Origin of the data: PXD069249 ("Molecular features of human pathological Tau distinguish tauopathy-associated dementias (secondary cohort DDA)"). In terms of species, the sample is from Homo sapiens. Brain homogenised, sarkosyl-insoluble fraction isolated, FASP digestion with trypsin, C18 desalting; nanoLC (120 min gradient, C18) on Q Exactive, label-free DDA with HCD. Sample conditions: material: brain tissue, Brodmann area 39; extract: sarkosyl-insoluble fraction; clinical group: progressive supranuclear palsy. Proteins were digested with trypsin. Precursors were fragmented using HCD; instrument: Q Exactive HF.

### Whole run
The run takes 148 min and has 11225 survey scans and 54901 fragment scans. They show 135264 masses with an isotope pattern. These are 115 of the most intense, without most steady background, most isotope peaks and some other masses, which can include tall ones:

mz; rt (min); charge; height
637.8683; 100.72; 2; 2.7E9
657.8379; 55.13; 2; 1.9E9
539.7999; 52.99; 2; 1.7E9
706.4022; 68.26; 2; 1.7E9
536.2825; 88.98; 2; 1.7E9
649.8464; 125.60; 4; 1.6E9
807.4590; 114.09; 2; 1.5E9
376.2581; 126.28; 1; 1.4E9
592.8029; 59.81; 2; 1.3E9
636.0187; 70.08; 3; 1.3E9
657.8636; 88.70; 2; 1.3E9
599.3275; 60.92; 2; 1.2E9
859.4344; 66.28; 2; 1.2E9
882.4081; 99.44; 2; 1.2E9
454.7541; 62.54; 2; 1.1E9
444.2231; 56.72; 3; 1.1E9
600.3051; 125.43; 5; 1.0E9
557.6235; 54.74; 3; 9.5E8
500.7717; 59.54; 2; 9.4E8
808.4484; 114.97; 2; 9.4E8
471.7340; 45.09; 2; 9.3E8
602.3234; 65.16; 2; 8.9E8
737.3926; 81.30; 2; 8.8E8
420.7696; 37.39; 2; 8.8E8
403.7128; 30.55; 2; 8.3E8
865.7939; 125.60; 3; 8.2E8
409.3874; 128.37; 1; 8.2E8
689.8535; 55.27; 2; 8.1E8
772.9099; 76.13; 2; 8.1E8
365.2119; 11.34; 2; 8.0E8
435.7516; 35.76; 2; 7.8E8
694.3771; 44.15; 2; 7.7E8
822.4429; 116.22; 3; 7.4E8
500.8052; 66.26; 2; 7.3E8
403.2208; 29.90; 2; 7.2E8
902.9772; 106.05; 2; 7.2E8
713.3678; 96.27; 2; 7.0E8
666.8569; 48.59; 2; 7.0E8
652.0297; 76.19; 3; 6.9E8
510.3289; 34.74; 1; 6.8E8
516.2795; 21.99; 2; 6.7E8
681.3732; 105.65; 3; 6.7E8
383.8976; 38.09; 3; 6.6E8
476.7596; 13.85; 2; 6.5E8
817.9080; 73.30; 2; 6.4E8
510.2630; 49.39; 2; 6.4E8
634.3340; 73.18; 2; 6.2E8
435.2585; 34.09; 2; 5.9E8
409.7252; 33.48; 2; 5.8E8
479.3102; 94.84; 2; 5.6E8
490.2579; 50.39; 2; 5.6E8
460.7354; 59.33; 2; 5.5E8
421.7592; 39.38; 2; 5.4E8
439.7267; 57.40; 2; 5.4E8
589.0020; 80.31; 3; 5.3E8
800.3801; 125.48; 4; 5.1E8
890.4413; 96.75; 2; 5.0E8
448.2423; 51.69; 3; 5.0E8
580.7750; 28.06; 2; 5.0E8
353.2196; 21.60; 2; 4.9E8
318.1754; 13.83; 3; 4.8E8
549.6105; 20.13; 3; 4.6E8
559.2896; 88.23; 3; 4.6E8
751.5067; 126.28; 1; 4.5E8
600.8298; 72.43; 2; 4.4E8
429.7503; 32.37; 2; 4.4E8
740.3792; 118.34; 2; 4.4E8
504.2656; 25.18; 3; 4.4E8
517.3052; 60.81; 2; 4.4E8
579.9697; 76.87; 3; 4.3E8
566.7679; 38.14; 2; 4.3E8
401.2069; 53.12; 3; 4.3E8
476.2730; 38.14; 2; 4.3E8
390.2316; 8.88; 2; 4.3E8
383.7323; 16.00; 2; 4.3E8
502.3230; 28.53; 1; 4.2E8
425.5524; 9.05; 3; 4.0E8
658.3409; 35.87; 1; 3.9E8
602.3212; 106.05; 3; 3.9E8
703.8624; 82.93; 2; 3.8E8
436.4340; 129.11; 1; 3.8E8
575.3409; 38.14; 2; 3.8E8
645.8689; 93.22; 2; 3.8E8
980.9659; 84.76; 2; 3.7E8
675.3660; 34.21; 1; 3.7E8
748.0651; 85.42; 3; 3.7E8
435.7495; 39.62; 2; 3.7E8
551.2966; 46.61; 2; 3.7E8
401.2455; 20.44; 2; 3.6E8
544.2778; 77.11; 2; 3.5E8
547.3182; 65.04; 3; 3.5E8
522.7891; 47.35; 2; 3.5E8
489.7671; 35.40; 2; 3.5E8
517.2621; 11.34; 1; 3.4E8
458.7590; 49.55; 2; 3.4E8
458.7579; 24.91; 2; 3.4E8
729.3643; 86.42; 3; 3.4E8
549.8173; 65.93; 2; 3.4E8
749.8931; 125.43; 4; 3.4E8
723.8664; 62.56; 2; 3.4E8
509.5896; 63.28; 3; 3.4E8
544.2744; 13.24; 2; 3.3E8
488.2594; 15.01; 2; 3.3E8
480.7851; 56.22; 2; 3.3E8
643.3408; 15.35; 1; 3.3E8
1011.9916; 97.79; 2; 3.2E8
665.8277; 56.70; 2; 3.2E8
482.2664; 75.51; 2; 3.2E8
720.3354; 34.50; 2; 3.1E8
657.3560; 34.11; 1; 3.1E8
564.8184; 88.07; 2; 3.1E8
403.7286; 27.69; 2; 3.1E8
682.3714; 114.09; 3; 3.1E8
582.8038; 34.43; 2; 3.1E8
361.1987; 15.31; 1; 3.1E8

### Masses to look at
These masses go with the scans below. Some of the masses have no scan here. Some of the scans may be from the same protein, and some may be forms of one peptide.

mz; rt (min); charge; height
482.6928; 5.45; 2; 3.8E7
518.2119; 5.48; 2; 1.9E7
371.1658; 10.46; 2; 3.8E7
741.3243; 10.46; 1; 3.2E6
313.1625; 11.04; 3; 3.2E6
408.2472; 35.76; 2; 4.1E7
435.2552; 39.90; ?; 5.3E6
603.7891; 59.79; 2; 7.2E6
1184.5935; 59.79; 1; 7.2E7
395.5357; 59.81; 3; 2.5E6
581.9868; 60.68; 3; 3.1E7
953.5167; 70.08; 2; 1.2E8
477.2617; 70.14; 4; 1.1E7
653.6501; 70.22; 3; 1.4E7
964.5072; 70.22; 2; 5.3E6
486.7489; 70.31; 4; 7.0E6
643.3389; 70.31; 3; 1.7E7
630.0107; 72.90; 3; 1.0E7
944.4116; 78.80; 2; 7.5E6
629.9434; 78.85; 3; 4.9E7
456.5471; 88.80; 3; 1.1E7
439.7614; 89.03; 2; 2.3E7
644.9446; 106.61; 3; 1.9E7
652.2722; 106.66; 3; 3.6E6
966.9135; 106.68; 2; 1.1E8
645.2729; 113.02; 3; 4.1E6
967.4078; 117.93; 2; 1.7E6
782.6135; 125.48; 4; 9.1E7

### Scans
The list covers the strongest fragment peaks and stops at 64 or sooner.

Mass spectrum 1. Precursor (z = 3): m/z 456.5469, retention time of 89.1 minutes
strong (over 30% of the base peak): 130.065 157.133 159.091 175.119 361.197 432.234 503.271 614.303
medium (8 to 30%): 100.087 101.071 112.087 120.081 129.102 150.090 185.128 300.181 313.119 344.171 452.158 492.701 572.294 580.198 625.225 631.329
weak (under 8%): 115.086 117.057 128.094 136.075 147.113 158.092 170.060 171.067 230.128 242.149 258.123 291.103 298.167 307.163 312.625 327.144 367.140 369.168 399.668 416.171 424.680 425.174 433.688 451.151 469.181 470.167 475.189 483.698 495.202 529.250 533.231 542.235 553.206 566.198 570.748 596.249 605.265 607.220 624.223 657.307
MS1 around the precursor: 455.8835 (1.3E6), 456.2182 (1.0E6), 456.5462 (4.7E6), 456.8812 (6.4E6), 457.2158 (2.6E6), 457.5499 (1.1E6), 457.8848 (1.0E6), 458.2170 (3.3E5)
Assignment: LATVGELQAAWR + an iron(III) ion in place of three protons (+52.911 Da) (site open)
Estimated confidence: fairly confident, 90%
Protein: Versican core protein (VCAN, P13611)
Peak identities: 101.071 immonium Q, 112.087 immonium R-NH3, 157.133 a2, 158.092 y1-NH3, 159.091 immonium W, 175.119 y1, 185.128 b2, 230.128 int(AW-CO), 242.149 int(LQ), 258.123 int(AW), 344.171 y2-NH3, 361.197 y2, 432.234 y3, 503.271 y4, 614.303 y5-NH3, 624.223 b6, 631.329 y5

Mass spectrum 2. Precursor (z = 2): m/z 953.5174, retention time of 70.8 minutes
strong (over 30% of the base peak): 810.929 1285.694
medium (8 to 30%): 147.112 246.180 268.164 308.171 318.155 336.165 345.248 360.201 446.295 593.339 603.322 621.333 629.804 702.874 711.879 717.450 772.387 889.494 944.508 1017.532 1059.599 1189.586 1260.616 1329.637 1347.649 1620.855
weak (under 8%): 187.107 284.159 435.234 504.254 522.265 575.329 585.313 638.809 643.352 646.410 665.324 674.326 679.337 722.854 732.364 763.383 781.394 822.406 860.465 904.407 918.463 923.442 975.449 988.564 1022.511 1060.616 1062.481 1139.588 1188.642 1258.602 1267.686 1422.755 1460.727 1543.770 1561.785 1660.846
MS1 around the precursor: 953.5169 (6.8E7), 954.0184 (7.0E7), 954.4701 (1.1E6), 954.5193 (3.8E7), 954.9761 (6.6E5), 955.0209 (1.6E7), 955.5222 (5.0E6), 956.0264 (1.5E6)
Assignment: VSVPTHPEAVGDASLTVVK
Estimated confidence: confident, 99%
Protein: Versican core protein (VCAN, P13611)
Peak identities: 147.112 y1, 187.107 b2, 246.180 y2, 268.164 b3-H2O, 284.159 int(SVP), 318.155 int(PTH-H2O), 336.165 int(PTH), 345.248 y3, 435.234 int(VPTH), 446.295 y4, 593.339 a6, 603.322 b6-H2O, 621.333 b6, 643.352 y13++, 646.410 y6, 665.324 b14-H2O++, 674.326 b14++, 702.874 y14-H2O++, 711.879 y14++, 717.450 y7, 772.387 b16-H2O++, 781.394 b16++, 810.929 y16++, 860.465 y17++, 889.494 y9, 918.463 b9, 944.508 parent-H2O++, 988.564 y10, 1017.532 b10, 1059.599 y11, 1188.642 y12, 1189.586 b12, 1260.616 b13, 1267.686 y13-H2O, 1285.694 y13, 1329.637 b14-H2O, 1347.649 b14, 1422.755 y14, 1460.727 b15, 1543.770 b16-H2O, 1561.785 b16, 1620.855 y16, 1660.846 b17

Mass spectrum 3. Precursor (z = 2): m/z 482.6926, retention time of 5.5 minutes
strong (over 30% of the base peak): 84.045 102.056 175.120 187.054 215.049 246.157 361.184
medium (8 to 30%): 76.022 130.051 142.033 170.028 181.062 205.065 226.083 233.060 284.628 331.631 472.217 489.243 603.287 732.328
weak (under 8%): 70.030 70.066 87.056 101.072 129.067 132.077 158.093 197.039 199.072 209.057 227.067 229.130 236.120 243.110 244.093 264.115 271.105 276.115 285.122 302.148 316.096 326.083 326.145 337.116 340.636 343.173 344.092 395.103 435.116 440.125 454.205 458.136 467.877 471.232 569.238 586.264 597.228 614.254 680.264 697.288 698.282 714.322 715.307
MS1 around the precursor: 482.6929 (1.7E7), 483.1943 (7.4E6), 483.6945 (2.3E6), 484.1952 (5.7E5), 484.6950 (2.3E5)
Assignment: ECENQDAR
Estimated confidence: confident, 99%
Protein: Versican core protein (VCAN, P13611)
Peak identities: 84.045 immonium E-H2O, 87.056 immonium N, 101.072 immonium Q, 102.056 a1, 158.093 y1-NH3, 175.120 y1, 205.065 a2, 215.049 b2-H2O, 226.083 int(EN-H2O), 229.130 y2-NH3, 233.060 b2, 236.120 y4-H2O++, 243.110 int(NQ), 244.093 int(EN), 246.157 y2, 302.148 y5++, 343.173 y3-H2O, 344.092 b3-H2O, 361.184 y3, 458.136 b4-H2O, 471.232 y4-H2O, 472.217 y4-NH3, 489.243 y4, 586.264 y5-NH3, 603.287 y5, 714.322 y6-H2O, 715.307 y6-NH3, 732.328 y6

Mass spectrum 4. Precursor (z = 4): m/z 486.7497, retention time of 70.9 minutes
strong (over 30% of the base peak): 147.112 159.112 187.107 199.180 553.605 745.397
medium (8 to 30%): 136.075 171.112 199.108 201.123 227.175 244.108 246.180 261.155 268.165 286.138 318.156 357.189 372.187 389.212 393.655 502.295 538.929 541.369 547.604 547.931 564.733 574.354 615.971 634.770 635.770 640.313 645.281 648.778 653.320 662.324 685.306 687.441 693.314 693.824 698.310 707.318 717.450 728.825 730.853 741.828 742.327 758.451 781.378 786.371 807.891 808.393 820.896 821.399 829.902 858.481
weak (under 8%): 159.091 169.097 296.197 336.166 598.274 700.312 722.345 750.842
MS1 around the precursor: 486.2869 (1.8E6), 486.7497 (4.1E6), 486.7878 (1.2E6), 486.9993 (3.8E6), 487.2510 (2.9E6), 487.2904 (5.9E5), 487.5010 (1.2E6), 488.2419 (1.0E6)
Compared with scan 2, this peptide measures about 37.95 Da heavier. The peaks in common include scan 2's b2, y1, y2 and y7. Shifted by that mass, divided by the ion's charge: that scan's y13++ to 662.324, y14++ to 730.853, y16++ to 829.902.
Assignment: VSVPTHPEAVGDASLTVVK and a calcium ion in place of two protons (+37.947 Da), position not fixed by the fragments
Estimated confidence: fairly confident, 90%
Protein: Versican core protein (VCAN, P13611)
Peak identities: 147.112 y1, 159.112 a2, 169.097 b2-H2O, 187.107 b2, 246.180 y2, 268.165 b3-H2O, 318.156 int(PTH-H2O), 336.166 int(PTH), 541.369 y5-H2O, 553.605 y16+++, 653.320 y13-H2O++, 662.324 y13++, 717.450 y7, 722.345 y14-NH3++, 730.853 y14++, 781.378 y15++, 820.896 y16-H2O++, 821.399 y16-NH3++, 829.902 y16++

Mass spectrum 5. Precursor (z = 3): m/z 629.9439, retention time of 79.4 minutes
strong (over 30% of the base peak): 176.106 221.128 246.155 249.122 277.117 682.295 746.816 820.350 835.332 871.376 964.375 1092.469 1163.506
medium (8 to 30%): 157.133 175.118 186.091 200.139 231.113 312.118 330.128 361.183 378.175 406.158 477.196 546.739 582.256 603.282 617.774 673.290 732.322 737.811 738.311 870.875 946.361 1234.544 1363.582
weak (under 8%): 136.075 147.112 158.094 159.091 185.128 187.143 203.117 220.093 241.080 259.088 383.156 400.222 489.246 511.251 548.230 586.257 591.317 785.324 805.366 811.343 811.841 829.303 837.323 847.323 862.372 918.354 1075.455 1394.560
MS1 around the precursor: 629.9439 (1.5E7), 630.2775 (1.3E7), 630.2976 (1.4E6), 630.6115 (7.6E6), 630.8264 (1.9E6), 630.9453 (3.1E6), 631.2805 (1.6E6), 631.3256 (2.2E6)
Relative to scan 3, the neutral mass is about 923.44 Da heavier. The peaks in common include scan 3's y1, y2, y3, y5 and y6.
Assignment: FTFEEAAKECENQDAR
Estimated confidence: confident, 99%
Protein: Versican core protein (VCAN, P13611)
Peak identities: 158.094 y1-NH3, 175.118 y1, 200.139 int(AK), 221.128 a2, 231.113 b2-H2O, 246.155 y2, 249.122 b2, 277.117 int(FE), 312.118 int(EEA-H2O), 330.128 int(EEA), 361.183 y3, 378.175 b3-H2O, 406.158 int(FEE), 477.196 int(FEEA), 546.739 y9++, 582.256 y10++, 586.257 y5-NH3, 603.282 y5, 617.774 y11++, 673.290 y12-H2O++, 682.295 y12++, 732.322 y6, 737.811 y13-H2O++, 738.311 y13-NH3++, 746.816 y13++, 811.343 y14-H2O++, 811.841 y14-NH3++, 820.350 y14++, 835.332 y7, 870.875 y15++, 871.376 y15++ isotope, 946.361 y8-H2O, 964.375 y8, 1092.469 y9, 1163.506 y10, 1234.544 y11, 1363.582 y12

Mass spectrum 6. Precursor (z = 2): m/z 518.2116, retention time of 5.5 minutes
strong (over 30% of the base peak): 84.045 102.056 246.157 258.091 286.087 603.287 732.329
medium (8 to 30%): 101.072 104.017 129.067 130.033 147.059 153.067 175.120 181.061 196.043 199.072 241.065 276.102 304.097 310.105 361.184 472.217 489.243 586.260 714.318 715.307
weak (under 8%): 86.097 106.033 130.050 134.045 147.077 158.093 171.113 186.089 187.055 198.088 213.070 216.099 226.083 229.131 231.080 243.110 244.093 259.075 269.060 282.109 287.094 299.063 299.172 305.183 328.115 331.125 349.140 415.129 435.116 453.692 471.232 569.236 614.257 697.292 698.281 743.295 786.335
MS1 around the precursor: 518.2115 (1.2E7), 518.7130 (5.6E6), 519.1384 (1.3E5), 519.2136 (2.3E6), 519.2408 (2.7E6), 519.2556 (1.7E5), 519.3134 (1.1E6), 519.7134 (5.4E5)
Against scan 3, the neutral mass is about 71.04 Da heavier. Shared peaks include that scan's y1, y2, y3, y4, y5 and y6. Moved by the same mass: scan 3's b2 to 304.097.
Assignment: EC(+71.04)ENQDAR
Estimated confidence: fairly confident, 90%
Protein: Versican core protein (VCAN, P13611)
Peak identities: 84.045 immonium E-H2O, 101.072 immonium Q, 102.056 a1, 158.093 y1-NH3, 175.120 y1, 216.099 int(EN-CO), 226.083 int(EN-H2O), 229.131 y2-NH3, 243.110 int(NQ), 244.093 int(EN), 246.157 y2, 276.102 a2, 286.087 b2-H2O, 304.097 b2, 361.184 y3, 415.129 b3-H2O, 453.692 y7++, 471.232 y4-H2O, 472.217 y4-NH3, 489.243 y4, 586.260 y5-NH3, 603.287 y5, 714.318 y6-H2O, 715.307 y6-NH3, 732.329 y6

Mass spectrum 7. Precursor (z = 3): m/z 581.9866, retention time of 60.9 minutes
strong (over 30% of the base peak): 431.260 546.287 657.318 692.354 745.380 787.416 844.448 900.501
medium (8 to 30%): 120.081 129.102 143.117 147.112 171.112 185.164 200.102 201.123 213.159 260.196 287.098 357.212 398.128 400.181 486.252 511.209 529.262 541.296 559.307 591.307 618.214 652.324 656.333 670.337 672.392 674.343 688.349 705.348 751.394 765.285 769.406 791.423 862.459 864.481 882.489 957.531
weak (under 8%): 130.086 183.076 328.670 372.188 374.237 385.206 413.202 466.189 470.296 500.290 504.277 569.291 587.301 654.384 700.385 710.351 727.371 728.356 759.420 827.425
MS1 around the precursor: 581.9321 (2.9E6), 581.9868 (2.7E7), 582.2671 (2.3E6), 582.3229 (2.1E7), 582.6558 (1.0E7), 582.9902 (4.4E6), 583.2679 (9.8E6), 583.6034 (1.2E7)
Assignment: DLKETTVLVAQN(+0.98)GNIK
Estimated confidence: confident, 98%
Protein: Versican core protein (VCAN, P13611)
Peak identities: 129.102 y1-H2O, 130.086 y1-NH3, 143.117 int(VA-CO), 147.112 y1, 171.112 int(VA), 185.164 int(VL-CO), 200.102 int(AQ), 201.123 a2, 213.159 int(VL), 260.196 y2, 287.098 int(N(+0.98)GN), 357.212 b3, 374.237 y3, 385.206 b7-H2O++, 400.181 int(N(+0.98)GNI), 431.260 y4, 486.252 b4, 500.290 b9++, 529.262 y5-NH3, 546.287 y5, 559.307 a5, 569.291 b5-H2O, 587.301 b5, 657.318 y6-NH3, 670.337 b6-H2O, 674.343 y6, 688.349 b6, 728.356 y7-NH3, 745.380 y7, 759.420 a7, 769.406 b7-H2O, 787.416 b7, 827.425 y8-NH3, 844.448 y8, 882.489 b8-H2O, 900.501 b8, 957.531 y9

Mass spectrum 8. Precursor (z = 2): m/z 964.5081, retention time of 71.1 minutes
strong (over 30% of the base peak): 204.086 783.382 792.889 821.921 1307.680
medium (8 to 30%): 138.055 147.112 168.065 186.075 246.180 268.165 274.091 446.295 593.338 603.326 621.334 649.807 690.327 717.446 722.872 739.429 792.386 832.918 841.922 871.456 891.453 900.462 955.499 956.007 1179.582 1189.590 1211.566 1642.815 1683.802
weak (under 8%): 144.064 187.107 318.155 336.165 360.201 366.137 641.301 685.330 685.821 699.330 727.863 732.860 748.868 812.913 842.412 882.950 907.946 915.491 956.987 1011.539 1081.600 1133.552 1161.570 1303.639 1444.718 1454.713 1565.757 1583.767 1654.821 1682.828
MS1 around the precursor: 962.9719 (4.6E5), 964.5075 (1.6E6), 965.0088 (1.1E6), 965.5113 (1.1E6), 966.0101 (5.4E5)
Compared with scan 2, this peptide measures about 21.98 Da heavier. The peaks in common include scan 2's b2, b6, y1, y2, y4 and y7. Moved by the same mass, divided by the ion's charge: that scan's b12 to 1211.566, b16 to 1583.767, b16++ to 792.386, b17 to 1682.828, y13 to 1307.680.
Assignment: VSVPTHPEAVGDASLTVVK with a sodium ion in place of a proton (+21.982 Da); the site is not settled
Estimated confidence: fairly confident, 90%
Protein: Versican core protein (VCAN, P13611)
Peak identities: 147.112 y1, 187.107 b2, 246.180 y2, 268.165 b3-H2O, 318.155 int(PTH-H2O), 336.165 int(PTH), 446.295 y4, 593.338 a6, 603.326 b6-H2O, 621.334 b6, 717.446 y7, 722.872 y14++, 732.860 b15-H2O++, 783.382 b16-H2O++, 792.386 b16++, 792.889 b16++ isotope, 812.913 y16-H2O++, 821.921 y16++, 832.918 b17-H2O++, 841.922 b17++, 871.456 y17++, 891.453 b18++, 900.462 b9-H2O, 955.499 parent-H2O++, 956.007 parent-H2O++ isotope, 1211.566 b12, 1307.680 y13, 1565.757 b16-H2O, 1583.767 b16, 1682.828 b17

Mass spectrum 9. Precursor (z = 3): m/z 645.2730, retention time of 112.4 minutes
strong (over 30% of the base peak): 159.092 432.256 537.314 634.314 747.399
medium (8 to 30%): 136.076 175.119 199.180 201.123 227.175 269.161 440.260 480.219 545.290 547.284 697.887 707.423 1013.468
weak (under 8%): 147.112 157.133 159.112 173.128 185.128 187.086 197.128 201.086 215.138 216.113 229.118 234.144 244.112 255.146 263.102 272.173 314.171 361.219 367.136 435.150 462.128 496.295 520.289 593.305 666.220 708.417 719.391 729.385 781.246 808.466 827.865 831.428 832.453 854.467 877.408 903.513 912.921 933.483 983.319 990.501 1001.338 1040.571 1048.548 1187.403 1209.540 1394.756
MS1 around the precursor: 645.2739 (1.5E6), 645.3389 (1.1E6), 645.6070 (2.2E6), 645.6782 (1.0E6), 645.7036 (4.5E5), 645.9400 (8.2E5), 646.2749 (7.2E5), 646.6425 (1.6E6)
Assignment: N(+0.98)GFDQCDYGWLSDASVR
Estimated confidence: fairly confident, 95%
Protein: Versican core protein (VCAN, P13611)
Peak identities: 136.076 immonium Y, 159.092 immonium W, 173.128 int(LS-CO), 175.119 y1, 201.123 int(LS), 263.102 int(FD), 361.219 y3, 432.256 y4, 435.150 b4, 462.128 int(DQCD), 547.284 y5, 634.314 y6, 666.220 b6, 729.385 y7-H2O, 747.399 y7, 781.246 b7, 933.483 y8, 983.319 b9-H2O, 990.501 y9, 1001.338 b9, 1187.403 b10

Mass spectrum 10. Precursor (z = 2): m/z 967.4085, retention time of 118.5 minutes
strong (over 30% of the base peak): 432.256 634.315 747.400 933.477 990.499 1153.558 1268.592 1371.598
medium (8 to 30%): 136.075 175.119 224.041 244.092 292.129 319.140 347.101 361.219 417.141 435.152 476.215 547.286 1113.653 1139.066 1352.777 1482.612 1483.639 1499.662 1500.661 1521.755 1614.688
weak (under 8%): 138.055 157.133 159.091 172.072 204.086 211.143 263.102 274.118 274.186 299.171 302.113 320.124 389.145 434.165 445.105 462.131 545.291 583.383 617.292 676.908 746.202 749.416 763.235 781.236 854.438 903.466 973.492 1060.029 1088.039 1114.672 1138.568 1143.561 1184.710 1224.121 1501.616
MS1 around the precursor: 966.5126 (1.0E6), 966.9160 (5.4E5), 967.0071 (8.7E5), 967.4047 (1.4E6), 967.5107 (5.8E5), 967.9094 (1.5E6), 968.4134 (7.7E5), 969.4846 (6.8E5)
The same neutral mass as scan 9, at another charge, but 6 min later. Shared peaks include scan 9's y1, y3, y4, y5, y6, y7, y8 and y9.
Assignment: N(+0.98)GFDQCDYGWLSDASVR
Estimated confidence: leaning, 75%
Other contenders: NGFDQCDYGWLSDASVR selected as M+1 (doubtful, 15%)
Protein: Versican core protein (VCAN, P13611)
Peak identities, assuming the first: 136.075 immonium Y, 159.091 immonium W, 175.119 y1, 244.092 int(DQ), 263.102 int(FD), 274.186 y2, 292.129 a3, 302.113 b3-H2O, 320.124 b3, 347.101 int(DQC), 361.219 y3, 417.141 b4-H2O, 432.256 y4, 435.152 b4, 462.131 int(DQCD), 547.286 y5, 617.292 y6-NH3, 634.315 y6, 747.400 y7, 763.235 b7-H2O, 933.477 y8, 990.499 y9, 1153.558 y10, 1268.592 y11, 1371.598 y12, 1499.662 y13, 1500.661 y13 isotope, 1614.688 y14

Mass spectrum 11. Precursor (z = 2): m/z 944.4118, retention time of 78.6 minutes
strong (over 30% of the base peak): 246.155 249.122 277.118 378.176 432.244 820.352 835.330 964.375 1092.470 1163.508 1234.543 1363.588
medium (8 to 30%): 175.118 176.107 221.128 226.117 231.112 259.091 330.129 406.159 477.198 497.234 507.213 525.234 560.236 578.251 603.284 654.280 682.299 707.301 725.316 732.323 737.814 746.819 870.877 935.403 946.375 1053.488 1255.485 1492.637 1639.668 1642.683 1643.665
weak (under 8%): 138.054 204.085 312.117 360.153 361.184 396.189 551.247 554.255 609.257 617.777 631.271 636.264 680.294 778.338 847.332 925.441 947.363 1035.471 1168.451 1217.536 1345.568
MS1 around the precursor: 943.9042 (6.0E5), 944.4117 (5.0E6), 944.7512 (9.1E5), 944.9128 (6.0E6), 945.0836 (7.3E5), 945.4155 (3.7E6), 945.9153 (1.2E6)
Same neutral mass as scan 5, in a different charge state. Recurring here: that scan's y10, y11, y11++, y12, y12++, y13++, y14++ and y15++.
Assignment: FTFEEAAKECENQDAR
Estimated confidence: confident, 99%
Protein: Versican core protein (VCAN, P13611)
Peak identities: 175.118 y1, 221.128 a2, 231.112 b2-H2O, 246.155 y2, 249.122 b2, 259.091 int(EE), 277.118 int(FE), 312.117 int(EEA-H2O), 330.129 int(EEA), 361.184 y3, 378.176 b3-H2O, 396.189 b3, 406.159 int(FEE), 477.198 int(FEEA), 525.234 b4, 603.284 y5, 609.257 y11-NH3++, 617.777 y11++, 636.264 b5-H2O, 654.280 b5, 682.299 y12++, 707.301 b6-H2O, 725.316 b6, 732.323 y6, 737.814 y13-H2O++, 746.819 y13++, 778.338 b7-H2O, 820.352 y14++, 835.330 y7, 870.877 y15++, 935.403 parent-H2O++, 946.375 y8-H2O, 964.375 y8, 1035.471 b9-H2O, 1053.488 b9, 1092.470 y9, 1163.508 y10, 1234.543 y11, 1345.568 y12-H2O, 1363.588 y12, 1492.637 y13, 1642.683 b14

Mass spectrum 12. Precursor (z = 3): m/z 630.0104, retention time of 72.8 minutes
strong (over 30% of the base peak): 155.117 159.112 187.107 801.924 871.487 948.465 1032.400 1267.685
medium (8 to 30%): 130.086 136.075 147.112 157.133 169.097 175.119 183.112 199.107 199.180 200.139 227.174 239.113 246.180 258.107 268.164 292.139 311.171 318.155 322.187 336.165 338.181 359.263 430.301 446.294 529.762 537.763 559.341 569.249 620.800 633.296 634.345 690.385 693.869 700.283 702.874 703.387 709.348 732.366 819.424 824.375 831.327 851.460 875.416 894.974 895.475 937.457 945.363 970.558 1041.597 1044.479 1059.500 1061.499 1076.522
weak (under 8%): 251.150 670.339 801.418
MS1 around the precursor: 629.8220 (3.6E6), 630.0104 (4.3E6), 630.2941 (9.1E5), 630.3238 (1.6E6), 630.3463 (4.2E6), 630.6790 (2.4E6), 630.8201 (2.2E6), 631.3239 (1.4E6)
Compared with scan 2, the neutral mass is about 18.01 Da lighter. Recurring here: that scan's b2, y1, y2 and y4. Moved by the same mass, divided by the ion's charge: scan 2's y9 to 871.487, y10 to 970.558, y11 to 1041.597, y13 to 1267.685, y13++ to 634.345.
Assignment: VSVPTHPEAVGD(-18.01)ASLTVVK
Estimated confidence: tentative, 60%
Other contenders: VSVPTHPEAVGDAS(-18.01)LTVVK (doubtful, 25%); anything else (doubtful, 15%)
Protein: Versican core protein (VCAN, P13611)
Peak identities, assuming the first: 130.086 y1-NH3, 147.112 y1, 159.112 a2, 169.097 b2-H2O, 187.107 b2, 246.180 y2, 268.164 b3-H2O, 311.171 b6++, 318.155 int(PTH-H2O), 336.165 int(PTH), 446.294 y4, 633.296 int(PTHPEA), 634.345 y13++, 693.869 y14-H2O++, 702.874 y14++, 801.924 y16++, 851.460 y17++, 871.487 y9, 894.974 y18++, 895.475 y18++ isotope, 970.558 y10, 1041.597 y11, 1267.685 y13

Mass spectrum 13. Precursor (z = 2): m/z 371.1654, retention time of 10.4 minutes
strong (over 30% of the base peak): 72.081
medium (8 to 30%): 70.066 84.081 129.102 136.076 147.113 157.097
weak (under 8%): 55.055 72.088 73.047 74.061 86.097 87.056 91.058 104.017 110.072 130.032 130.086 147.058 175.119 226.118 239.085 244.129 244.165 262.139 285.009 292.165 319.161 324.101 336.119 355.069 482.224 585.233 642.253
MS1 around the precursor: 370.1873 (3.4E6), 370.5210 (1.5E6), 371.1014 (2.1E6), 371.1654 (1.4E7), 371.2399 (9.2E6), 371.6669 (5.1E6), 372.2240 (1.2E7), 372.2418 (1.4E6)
Assignment: VGCYGDK
Estimated confidence: confident, 99%
Protein: Versican core protein (VCAN, P13611)
Peak identities: 72.081 immonium V, 84.081 immonium K-NH3, 129.102 a2, 130.086 y1-NH3, 136.076 immonium Y, 147.113 y1, 157.097 b2, 244.129 y2-H2O, 262.139 y2, 319.161 y3, 324.101 int(GCY), 336.119 int(YGD), 482.224 y4, 585.233 y5, 642.253 y6

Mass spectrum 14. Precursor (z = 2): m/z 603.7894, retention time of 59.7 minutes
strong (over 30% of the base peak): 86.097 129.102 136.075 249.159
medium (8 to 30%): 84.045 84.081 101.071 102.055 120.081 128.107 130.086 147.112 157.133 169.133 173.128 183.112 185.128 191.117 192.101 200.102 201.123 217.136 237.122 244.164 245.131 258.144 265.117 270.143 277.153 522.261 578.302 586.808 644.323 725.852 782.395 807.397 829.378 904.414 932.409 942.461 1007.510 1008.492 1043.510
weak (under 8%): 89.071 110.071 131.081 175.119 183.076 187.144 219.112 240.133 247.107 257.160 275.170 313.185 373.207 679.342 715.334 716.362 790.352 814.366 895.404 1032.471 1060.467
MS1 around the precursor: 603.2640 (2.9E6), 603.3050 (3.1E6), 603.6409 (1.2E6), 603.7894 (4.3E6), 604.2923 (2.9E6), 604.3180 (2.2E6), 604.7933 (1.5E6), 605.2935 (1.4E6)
Assignment: YTLNFEAAQK with a sodium ion in place of a proton (+21.982 Da); the site is not settled
Estimated confidence: fairly confident, 90%
Protein: Versican core protein (VCAN, P13611)
Peak identities: 84.045 immonium Q-NH3, 84.081 immonium K-NH3, 86.097 immonium L/I, 101.071 immonium Q, 120.081 immonium F, 129.102 y1-H2O, 130.086 y1-NH3, 136.075 immonium Y, 147.112 y1, 237.122 a2, 247.107 b2-H2O, 257.160 y2-H2O, 258.144 y2-NH3, 265.117 b2, 275.170 y2, 522.261 y9++, 715.334 y6, 829.378 y7, 904.414 a8, 932.409 b8, 942.461 y8, 1032.471 a9, 1043.510 y9, 1060.467 b9

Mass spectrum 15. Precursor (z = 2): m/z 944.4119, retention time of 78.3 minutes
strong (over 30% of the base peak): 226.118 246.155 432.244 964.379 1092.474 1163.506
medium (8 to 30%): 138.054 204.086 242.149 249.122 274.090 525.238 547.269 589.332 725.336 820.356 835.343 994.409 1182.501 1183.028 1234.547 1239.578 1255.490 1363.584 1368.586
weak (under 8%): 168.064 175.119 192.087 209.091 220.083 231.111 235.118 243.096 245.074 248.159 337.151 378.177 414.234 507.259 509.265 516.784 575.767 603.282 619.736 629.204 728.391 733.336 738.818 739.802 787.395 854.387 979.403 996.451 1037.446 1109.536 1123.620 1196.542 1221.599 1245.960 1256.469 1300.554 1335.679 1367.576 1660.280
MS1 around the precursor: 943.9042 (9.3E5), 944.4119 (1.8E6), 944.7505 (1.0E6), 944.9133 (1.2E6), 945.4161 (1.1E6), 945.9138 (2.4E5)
Same precursor as scan 11 and at about the same time. The peaks in common include scan 11's y5, y7, y8, y9, y10, y11, y12 and y14++.
Assignment: FTFEEAAKECENQDAR
Estimated confidence: confident, 99%
Protein: Versican core protein (VCAN, P13611)
Peak identities: 175.119 y1, 231.111 b2-H2O, 246.155 y2, 249.122 b2, 378.177 b3-H2O, 525.238 b4, 603.282 y5, 820.356 y14++, 835.343 y7, 964.379 y8, 1092.474 y9, 1163.506 y10, 1234.547 y11, 1363.584 y12

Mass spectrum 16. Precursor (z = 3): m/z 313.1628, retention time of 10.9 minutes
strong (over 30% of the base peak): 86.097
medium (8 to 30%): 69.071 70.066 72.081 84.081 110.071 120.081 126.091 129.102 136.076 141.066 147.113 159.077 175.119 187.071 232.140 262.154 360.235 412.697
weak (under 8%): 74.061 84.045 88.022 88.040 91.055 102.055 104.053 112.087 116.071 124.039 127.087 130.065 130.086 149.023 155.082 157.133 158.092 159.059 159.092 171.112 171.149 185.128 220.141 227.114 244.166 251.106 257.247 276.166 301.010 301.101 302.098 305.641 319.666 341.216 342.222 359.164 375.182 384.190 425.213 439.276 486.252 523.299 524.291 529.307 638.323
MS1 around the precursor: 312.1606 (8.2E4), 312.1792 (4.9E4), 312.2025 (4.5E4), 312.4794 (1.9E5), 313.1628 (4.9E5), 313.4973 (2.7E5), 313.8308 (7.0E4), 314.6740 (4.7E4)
Assignment: IGQ(+0.98)DYKGR
Estimated confidence: confident, 99%
Protein: Versican core protein (VCAN, P13611)
Peak identities: 84.081 immonium K-NH3, 86.097 immonium L/I, 88.040 immonium D, 112.087 immonium R-NH3, 136.076 immonium Y, 158.092 y1-NH3, 159.077 int(GQ(+0.98)-CO), 171.112 b2, 175.119 y1, 187.071 int(GQ(+0.98)), 232.140 y2, 262.154 y4++, 302.098 int(GQ(+0.98)D), 319.666 y5++, 342.222 y3-H2O, 360.235 y3, 375.182 y6-H2O++, 384.190 y6++, 412.697 y7++, 523.299 y4, 638.323 y5

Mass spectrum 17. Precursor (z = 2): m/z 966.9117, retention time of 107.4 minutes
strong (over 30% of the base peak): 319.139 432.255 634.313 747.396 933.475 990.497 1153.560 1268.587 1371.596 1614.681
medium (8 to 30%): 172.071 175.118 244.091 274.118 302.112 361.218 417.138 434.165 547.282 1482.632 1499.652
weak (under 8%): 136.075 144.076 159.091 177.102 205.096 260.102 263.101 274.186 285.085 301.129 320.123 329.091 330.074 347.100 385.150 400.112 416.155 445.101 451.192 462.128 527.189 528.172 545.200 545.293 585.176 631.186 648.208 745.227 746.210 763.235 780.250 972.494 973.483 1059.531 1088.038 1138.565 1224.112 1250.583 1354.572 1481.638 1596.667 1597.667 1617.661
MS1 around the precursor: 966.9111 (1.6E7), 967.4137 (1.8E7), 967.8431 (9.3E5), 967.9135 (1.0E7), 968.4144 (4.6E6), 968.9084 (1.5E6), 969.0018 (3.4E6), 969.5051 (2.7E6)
Against scan 9, this peptide measures about 0.99 Da lighter. Shared peaks include scan 9's y1, y3, y4, y5, y6, y7, y8 and y9. Moved by the same mass: scan 9's b4 to 434.165.
Assignment: NGFDQCDYGWLSDASVR
Estimated confidence: confident, 99%
Protein: Versican core protein (VCAN, P13611)
Peak identities: 136.075 immonium Y, 144.076 a2, 159.091 immonium W, 172.071 b2, 175.118 y1, 177.102 int(GF-CO), 205.096 int(GF), 244.091 int(DQ), 263.101 int(FD), 274.186 y2, 301.129 b3-H2O, 302.112 b3-NH3, 319.139 b3, 320.123 int(GFD), 347.100 int(DQC), 361.218 y3, 416.155 b4-H2O, 417.138 b4-NH3, 432.255 y4, 434.165 b4, 462.128 int(DQCD), 545.200 b5-NH3, 547.282 y5, 634.313 y6, 648.208 b6-NH3, 747.396 y7, 763.235 b7-NH3, 933.475 y8, 972.494 y9-H2O, 990.497 y9, 1153.560 y10, 1250.583 y11-H2O, 1268.587 y11, 1354.572 y12-NH3, 1371.596 y12, 1481.638 y13-H2O, 1482.632 y13-NH3, 1499.652 y13, 1596.667 y14-H2O, 1597.667 y14-H2O isotope, 1614.681 y14

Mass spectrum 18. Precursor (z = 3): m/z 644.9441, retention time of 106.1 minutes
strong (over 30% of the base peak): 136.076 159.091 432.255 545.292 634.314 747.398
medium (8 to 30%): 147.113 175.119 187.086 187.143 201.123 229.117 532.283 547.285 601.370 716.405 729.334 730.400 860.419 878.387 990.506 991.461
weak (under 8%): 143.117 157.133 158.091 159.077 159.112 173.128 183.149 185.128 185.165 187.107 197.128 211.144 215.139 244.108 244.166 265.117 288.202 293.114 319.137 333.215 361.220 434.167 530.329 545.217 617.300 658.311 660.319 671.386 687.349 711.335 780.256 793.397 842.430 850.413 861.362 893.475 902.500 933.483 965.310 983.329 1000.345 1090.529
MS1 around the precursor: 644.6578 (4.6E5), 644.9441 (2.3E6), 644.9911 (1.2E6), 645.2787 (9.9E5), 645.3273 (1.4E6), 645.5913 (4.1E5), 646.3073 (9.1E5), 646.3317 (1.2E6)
Same neutral mass as scan 17, in a different charge state. Recurring here: scan 17's y1, y3, y4, y5, y6, y7, y8 and y9.
Assignment: NGFDQCDYGWLSDASVR
Estimated confidence: confident, 99%
Protein: Versican core protein (VCAN, P13611)
Peak identities: 136.076 immonium Y, 158.091 y1-NH3, 159.077 int(AS), 159.091 immonium W, 159.112 int(SV-CO), 173.128 int(LS-CO), 175.119 y1, 187.107 int(SV), 201.123 int(LS), 244.108 int(GW), 319.137 b3, 361.220 y3, 432.255 y4, 434.167 b4, 547.285 y5, 634.314 y6, 747.398 y7, 780.256 b7, 933.483 y8, 983.329 b9-NH3, 990.506 y9, 1000.345 b9

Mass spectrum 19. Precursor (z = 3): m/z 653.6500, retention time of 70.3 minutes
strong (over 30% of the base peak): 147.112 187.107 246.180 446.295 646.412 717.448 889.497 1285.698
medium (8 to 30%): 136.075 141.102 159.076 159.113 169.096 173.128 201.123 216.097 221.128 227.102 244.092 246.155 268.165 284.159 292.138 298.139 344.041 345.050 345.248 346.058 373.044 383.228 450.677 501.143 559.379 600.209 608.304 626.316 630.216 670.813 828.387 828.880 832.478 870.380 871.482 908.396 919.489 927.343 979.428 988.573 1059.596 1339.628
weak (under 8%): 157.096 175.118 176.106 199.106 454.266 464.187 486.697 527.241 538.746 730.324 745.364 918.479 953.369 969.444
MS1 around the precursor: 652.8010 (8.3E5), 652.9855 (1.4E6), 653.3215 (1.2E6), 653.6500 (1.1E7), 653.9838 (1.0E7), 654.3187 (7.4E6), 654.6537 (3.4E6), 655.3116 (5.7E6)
Relative to scan 2, this peptide measures about 52.91 Da heavier. Shared peaks include scan 2's y2, y3, y4, y6, y7, y9, y10 and y11.
Assignment: VSVPTHPEAVGDASLTVVK with an iron(III) ion in place of three protons (+52.911 Da) (unlocalised)
Estimated confidence: fairly confident, 90%
Protein: Versican core protein (VCAN, P13611)
Peak identities: 147.112 y1, 157.096 int(VG), 159.076 int(AS), 159.113 a2, 169.096 b2-H2O, 173.128 y3++, 187.107 b2, 199.106 int(PT), 201.123 int(SL), 244.092 int(GDA), 246.180 y2, 268.165 b3-H2O, 284.159 int(SVP), 345.248 y3, 383.228 b4, 446.295 y4, 450.677 b8++, 559.379 y5, 646.412 y6, 717.448 y7, 828.387 y16-H2O++, 828.880 y16-NH3++, 832.478 y8, 871.482 y9-H2O, 889.497 y9, 953.369 b9-H2O, 988.573 y10, 1059.596 y11

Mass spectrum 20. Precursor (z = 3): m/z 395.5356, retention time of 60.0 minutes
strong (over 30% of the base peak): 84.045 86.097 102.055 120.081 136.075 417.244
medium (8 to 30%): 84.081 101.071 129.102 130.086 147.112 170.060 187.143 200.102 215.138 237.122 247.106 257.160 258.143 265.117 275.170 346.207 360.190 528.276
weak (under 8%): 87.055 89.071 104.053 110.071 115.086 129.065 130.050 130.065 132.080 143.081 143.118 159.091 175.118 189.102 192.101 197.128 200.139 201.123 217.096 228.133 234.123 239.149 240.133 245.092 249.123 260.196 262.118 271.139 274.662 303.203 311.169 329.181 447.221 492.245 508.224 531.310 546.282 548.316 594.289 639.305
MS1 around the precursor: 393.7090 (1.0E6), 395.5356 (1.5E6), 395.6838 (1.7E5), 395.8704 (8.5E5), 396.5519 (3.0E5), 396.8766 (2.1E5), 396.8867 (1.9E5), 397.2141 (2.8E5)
Compared with scan 14, the neutral mass is about 21.98 Da lighter. Shared peaks include that scan's b2, y1 and y2.
Assignment: YTLNFEAAQK
Estimated confidence: confident, 99%
Protein: Versican core protein (VCAN, P13611)
Peak identities: 84.045 immonium E-H2O, 84.081 immonium K-NH3, 86.097 immonium L/I, 87.055 immonium N, 101.071 immonium Q, 102.055 immonium E, 115.086 int(AA-CO), 120.081 immonium F, 129.102 y1-H2O, 130.086 y1-NH3, 136.075 immonium Y, 143.081 int(AA), 147.112 y1, 187.143 int(TL-CO), 197.128 int(TL-H2O), 200.102 int(AQ), 200.139 int(LN-CO), 215.138 int(TL), 228.133 int(LN), 234.123 int(NF-CO), 237.122 a2, 247.106 b2-H2O, 257.160 y2-H2O, 258.143 y2-NH3, 262.118 int(NF), 265.117 b2, 271.139 int(AAQ), 275.170 y2, 329.181 y3-NH3, 346.207 y3, 360.190 b3-H2O, 417.244 y4, 492.245 b4, 528.276 y5-H2O, 546.282 y5, 639.305 b5

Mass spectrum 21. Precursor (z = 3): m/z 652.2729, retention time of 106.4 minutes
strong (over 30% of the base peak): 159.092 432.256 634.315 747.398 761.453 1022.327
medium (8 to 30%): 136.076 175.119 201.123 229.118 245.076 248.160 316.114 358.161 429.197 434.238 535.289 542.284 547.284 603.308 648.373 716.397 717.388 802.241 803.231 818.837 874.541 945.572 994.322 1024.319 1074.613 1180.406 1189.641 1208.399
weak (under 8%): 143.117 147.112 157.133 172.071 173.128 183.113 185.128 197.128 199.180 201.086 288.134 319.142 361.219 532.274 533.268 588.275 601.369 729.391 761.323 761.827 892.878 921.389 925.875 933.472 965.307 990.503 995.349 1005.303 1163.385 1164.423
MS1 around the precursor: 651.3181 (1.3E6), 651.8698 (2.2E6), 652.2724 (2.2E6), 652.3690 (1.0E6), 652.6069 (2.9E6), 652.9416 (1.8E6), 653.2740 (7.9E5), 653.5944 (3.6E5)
Compared with scan 18, this peptide measures about 21.99 Da heavier. Recurring here: that scan's y1, y3, y4, y5, y6, y7, y8 and y9. Moved by the same mass: scan 18's b7 to 802.241, b9 to 1022.327.
Assignment: NGFDQCDYGWLSDASVR with a sodium ion in place of a proton (+21.982 Da) (unlocalised)
Estimated confidence: fairly confident, 90%
Protein: Versican core protein (VCAN, P13611)
Peak identities: 136.076 immonium Y, 159.092 immonium W, 172.071 b2, 173.128 int(LS-CO), 175.119 y1, 183.113 int(LS-H2O), 201.123 int(LS), 319.142 b3, 361.219 y3, 432.256 y4, 547.284 y5, 634.315 y6, 729.391 y7-H2O, 747.398 y7, 761.323 y13++, 761.827 y13++ isotope, 802.241 b7, 818.837 y14++, 933.472 y8, 965.307 b8, 990.503 y9, 1005.303 b9-NH3, 1022.327 b9, 1180.406 a10, 1208.399 b10

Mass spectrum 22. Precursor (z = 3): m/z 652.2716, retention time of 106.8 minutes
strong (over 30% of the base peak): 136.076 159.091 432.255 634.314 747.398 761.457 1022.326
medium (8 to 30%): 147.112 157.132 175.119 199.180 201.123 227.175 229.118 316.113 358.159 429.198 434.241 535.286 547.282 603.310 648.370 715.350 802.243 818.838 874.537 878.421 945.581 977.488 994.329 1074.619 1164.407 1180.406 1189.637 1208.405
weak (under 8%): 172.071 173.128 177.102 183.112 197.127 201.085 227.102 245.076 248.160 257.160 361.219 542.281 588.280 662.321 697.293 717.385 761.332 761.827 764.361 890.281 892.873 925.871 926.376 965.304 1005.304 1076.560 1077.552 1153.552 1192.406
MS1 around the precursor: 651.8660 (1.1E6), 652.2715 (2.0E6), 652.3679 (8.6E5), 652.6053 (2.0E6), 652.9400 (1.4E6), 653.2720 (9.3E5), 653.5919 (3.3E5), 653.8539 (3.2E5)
Same precursor as scan 21 and at about the same time. The peaks in common include that scan's b10, y1, y3, y4, y5, y6, y7 and y14++.
Assignment: NGFDQCDYGWLSDASVR plus a sodium ion in place of a proton (+21.982 Da), site not determined
Estimated confidence: fairly confident, 90%
Protein: Versican core protein (VCAN, P13611)
Peak identities: 136.076 immonium Y, 159.091 immonium W, 172.071 b2, 173.128 int(LS-CO), 175.119 y1, 183.112 int(LS-H2O), 201.123 int(LS), 257.160 y2-NH3, 361.219 y3, 432.255 y4, 547.282 y5, 634.314 y6, 697.293 y12++, 747.398 y7, 802.243 b7, 818.838 y14++, 965.304 b8, 994.329 a9, 1005.304 b9-NH3, 1022.326 b9, 1153.552 y10, 1180.406 a10, 1208.405 b10

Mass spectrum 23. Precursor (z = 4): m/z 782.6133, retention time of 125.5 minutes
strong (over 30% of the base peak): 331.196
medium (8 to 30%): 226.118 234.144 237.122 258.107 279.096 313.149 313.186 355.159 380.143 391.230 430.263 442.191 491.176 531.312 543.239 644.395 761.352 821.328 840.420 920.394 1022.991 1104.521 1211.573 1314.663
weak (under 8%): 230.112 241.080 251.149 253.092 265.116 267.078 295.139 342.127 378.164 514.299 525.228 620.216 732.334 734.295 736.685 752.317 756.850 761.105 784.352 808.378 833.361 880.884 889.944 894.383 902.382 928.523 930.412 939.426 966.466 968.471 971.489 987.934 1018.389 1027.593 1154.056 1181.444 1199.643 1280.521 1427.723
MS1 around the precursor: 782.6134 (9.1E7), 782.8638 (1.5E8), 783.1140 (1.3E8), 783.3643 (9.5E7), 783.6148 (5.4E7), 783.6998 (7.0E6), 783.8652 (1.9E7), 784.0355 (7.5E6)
Assignment: SPQETYDVYCYVDHLDGDVFHLTVPSK
Estimated confidence: confident, 99%
Protein: Versican core protein (VCAN, P13611)
Peak identities: 226.118 int(PQ), 230.112 int(QE-CO), 234.144 y2, 237.122 int(TY-CO), 251.149 int(HL), 253.092 int(DH), 258.107 int(QE), 265.116 int(TY), 267.078 int(YC), 279.096 int(YD), 295.139 b3-H2O, 313.149 b3, 313.186 y3-H2O, 331.196 y3, 355.159 int(PQE), 378.164 int(YDV), 380.143 int(TYD), 391.230 y7++, 430.263 y4, 442.191 b4, 514.299 y9++, 525.228 b5-H2O, 531.312 y5, 543.239 b5, 644.395 y6, 734.295 int(PQETYD), 736.685 y19+++, 821.328 b7, 840.420 y15++, 902.382 b8-H2O, 920.394 b8, 928.523 y8, 971.489 y17++, 1022.991 y18++, 1027.593 y9, 1104.521 y19++, 1154.056 y20++, 1199.643 y11, 1211.573 y21++, 1314.663 y12

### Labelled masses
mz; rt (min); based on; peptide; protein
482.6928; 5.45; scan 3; ECENQDAR; VCAN
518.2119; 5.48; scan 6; EC(+71.04)ENQDAR; VCAN
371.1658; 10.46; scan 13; VGCYGDK; VCAN
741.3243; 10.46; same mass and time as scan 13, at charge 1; VGCYGDK; VCAN
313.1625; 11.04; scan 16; IGQ(+0.98)DYKGR; VCAN
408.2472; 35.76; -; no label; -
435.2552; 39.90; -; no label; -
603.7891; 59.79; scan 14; YTLNFEAAQK with a sodium ion in place of a proton (+21.982 Da) (unlocalised); VCAN
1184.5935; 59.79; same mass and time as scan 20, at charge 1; YTLNFEAAQK; VCAN
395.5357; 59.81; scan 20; YTLNFEAAQK; VCAN
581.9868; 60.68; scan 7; DLKETTVLVAQN(+0.98)GNIK; VCAN
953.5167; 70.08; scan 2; VSVPTHPEAVGDASLTVVK; VCAN
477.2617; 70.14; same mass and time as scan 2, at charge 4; VSVPTHPEAVGDASLTVVK; VCAN
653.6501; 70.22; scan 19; VSVPTHPEAVGDASLTVVK, carrying an iron(III) ion in place of three protons (+52.911 Da) at an undetermined site; VCAN
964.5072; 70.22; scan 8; VSVPTHPEAVGDASLTVVK with a sodium ion in place of a proton (+21.982 Da); the site is not settled; VCAN
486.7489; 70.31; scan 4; VSVPTHPEAVGDASLTVVK and a calcium ion in place of two protons (+37.947 Da), position not fixed by the fragments; VCAN
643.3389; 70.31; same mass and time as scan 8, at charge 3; VSVPTHPEAVGDASLTVVK, carrying a sodium ion in place of a proton (+21.982 Da) at an undetermined site; VCAN
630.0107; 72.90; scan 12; VSVPTHPEAVGD(-18.01)ASLTVVK (site uncertain); VCAN
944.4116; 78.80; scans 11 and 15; FTFEEAAKECENQDAR; VCAN
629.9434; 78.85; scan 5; FTFEEAAKECENQDAR; VCAN
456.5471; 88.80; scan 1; LATVGELQAAWR plus an iron(III) ion in place of three protons (+52.911 Da), site not determined; VCAN
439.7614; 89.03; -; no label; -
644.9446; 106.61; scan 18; NGFDQCDYGWLSDASVR; VCAN
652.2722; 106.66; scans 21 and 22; NGFDQCDYGWLSDASVR plus a sodium ion in place of a proton (+21.982 Da), site not determined; VCAN
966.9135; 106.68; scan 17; NGFDQCDYGWLSDASVR; VCAN
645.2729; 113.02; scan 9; N(+0.98)GFDQCDYGWLSDASVR; VCAN
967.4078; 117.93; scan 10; N(+0.98)GFDQCDYGWLSDASVR (uncertain); VCAN
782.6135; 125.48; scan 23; SPQETYDVYCYVDHLDGDVFHLTVPSK; VCAN

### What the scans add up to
- Scans 1, 2, 3, 4, 5, 6, 7, 8, 9, 10, 11, 12, 13, 14, 15, 16, 17, 18, 19, 20, 21, 22 and 23: 10 peptides of Versican core protein (VCAN, P13611). These scans cover residues 77-119, 161-170, 215-221 and 234-305 of its 3396 residues.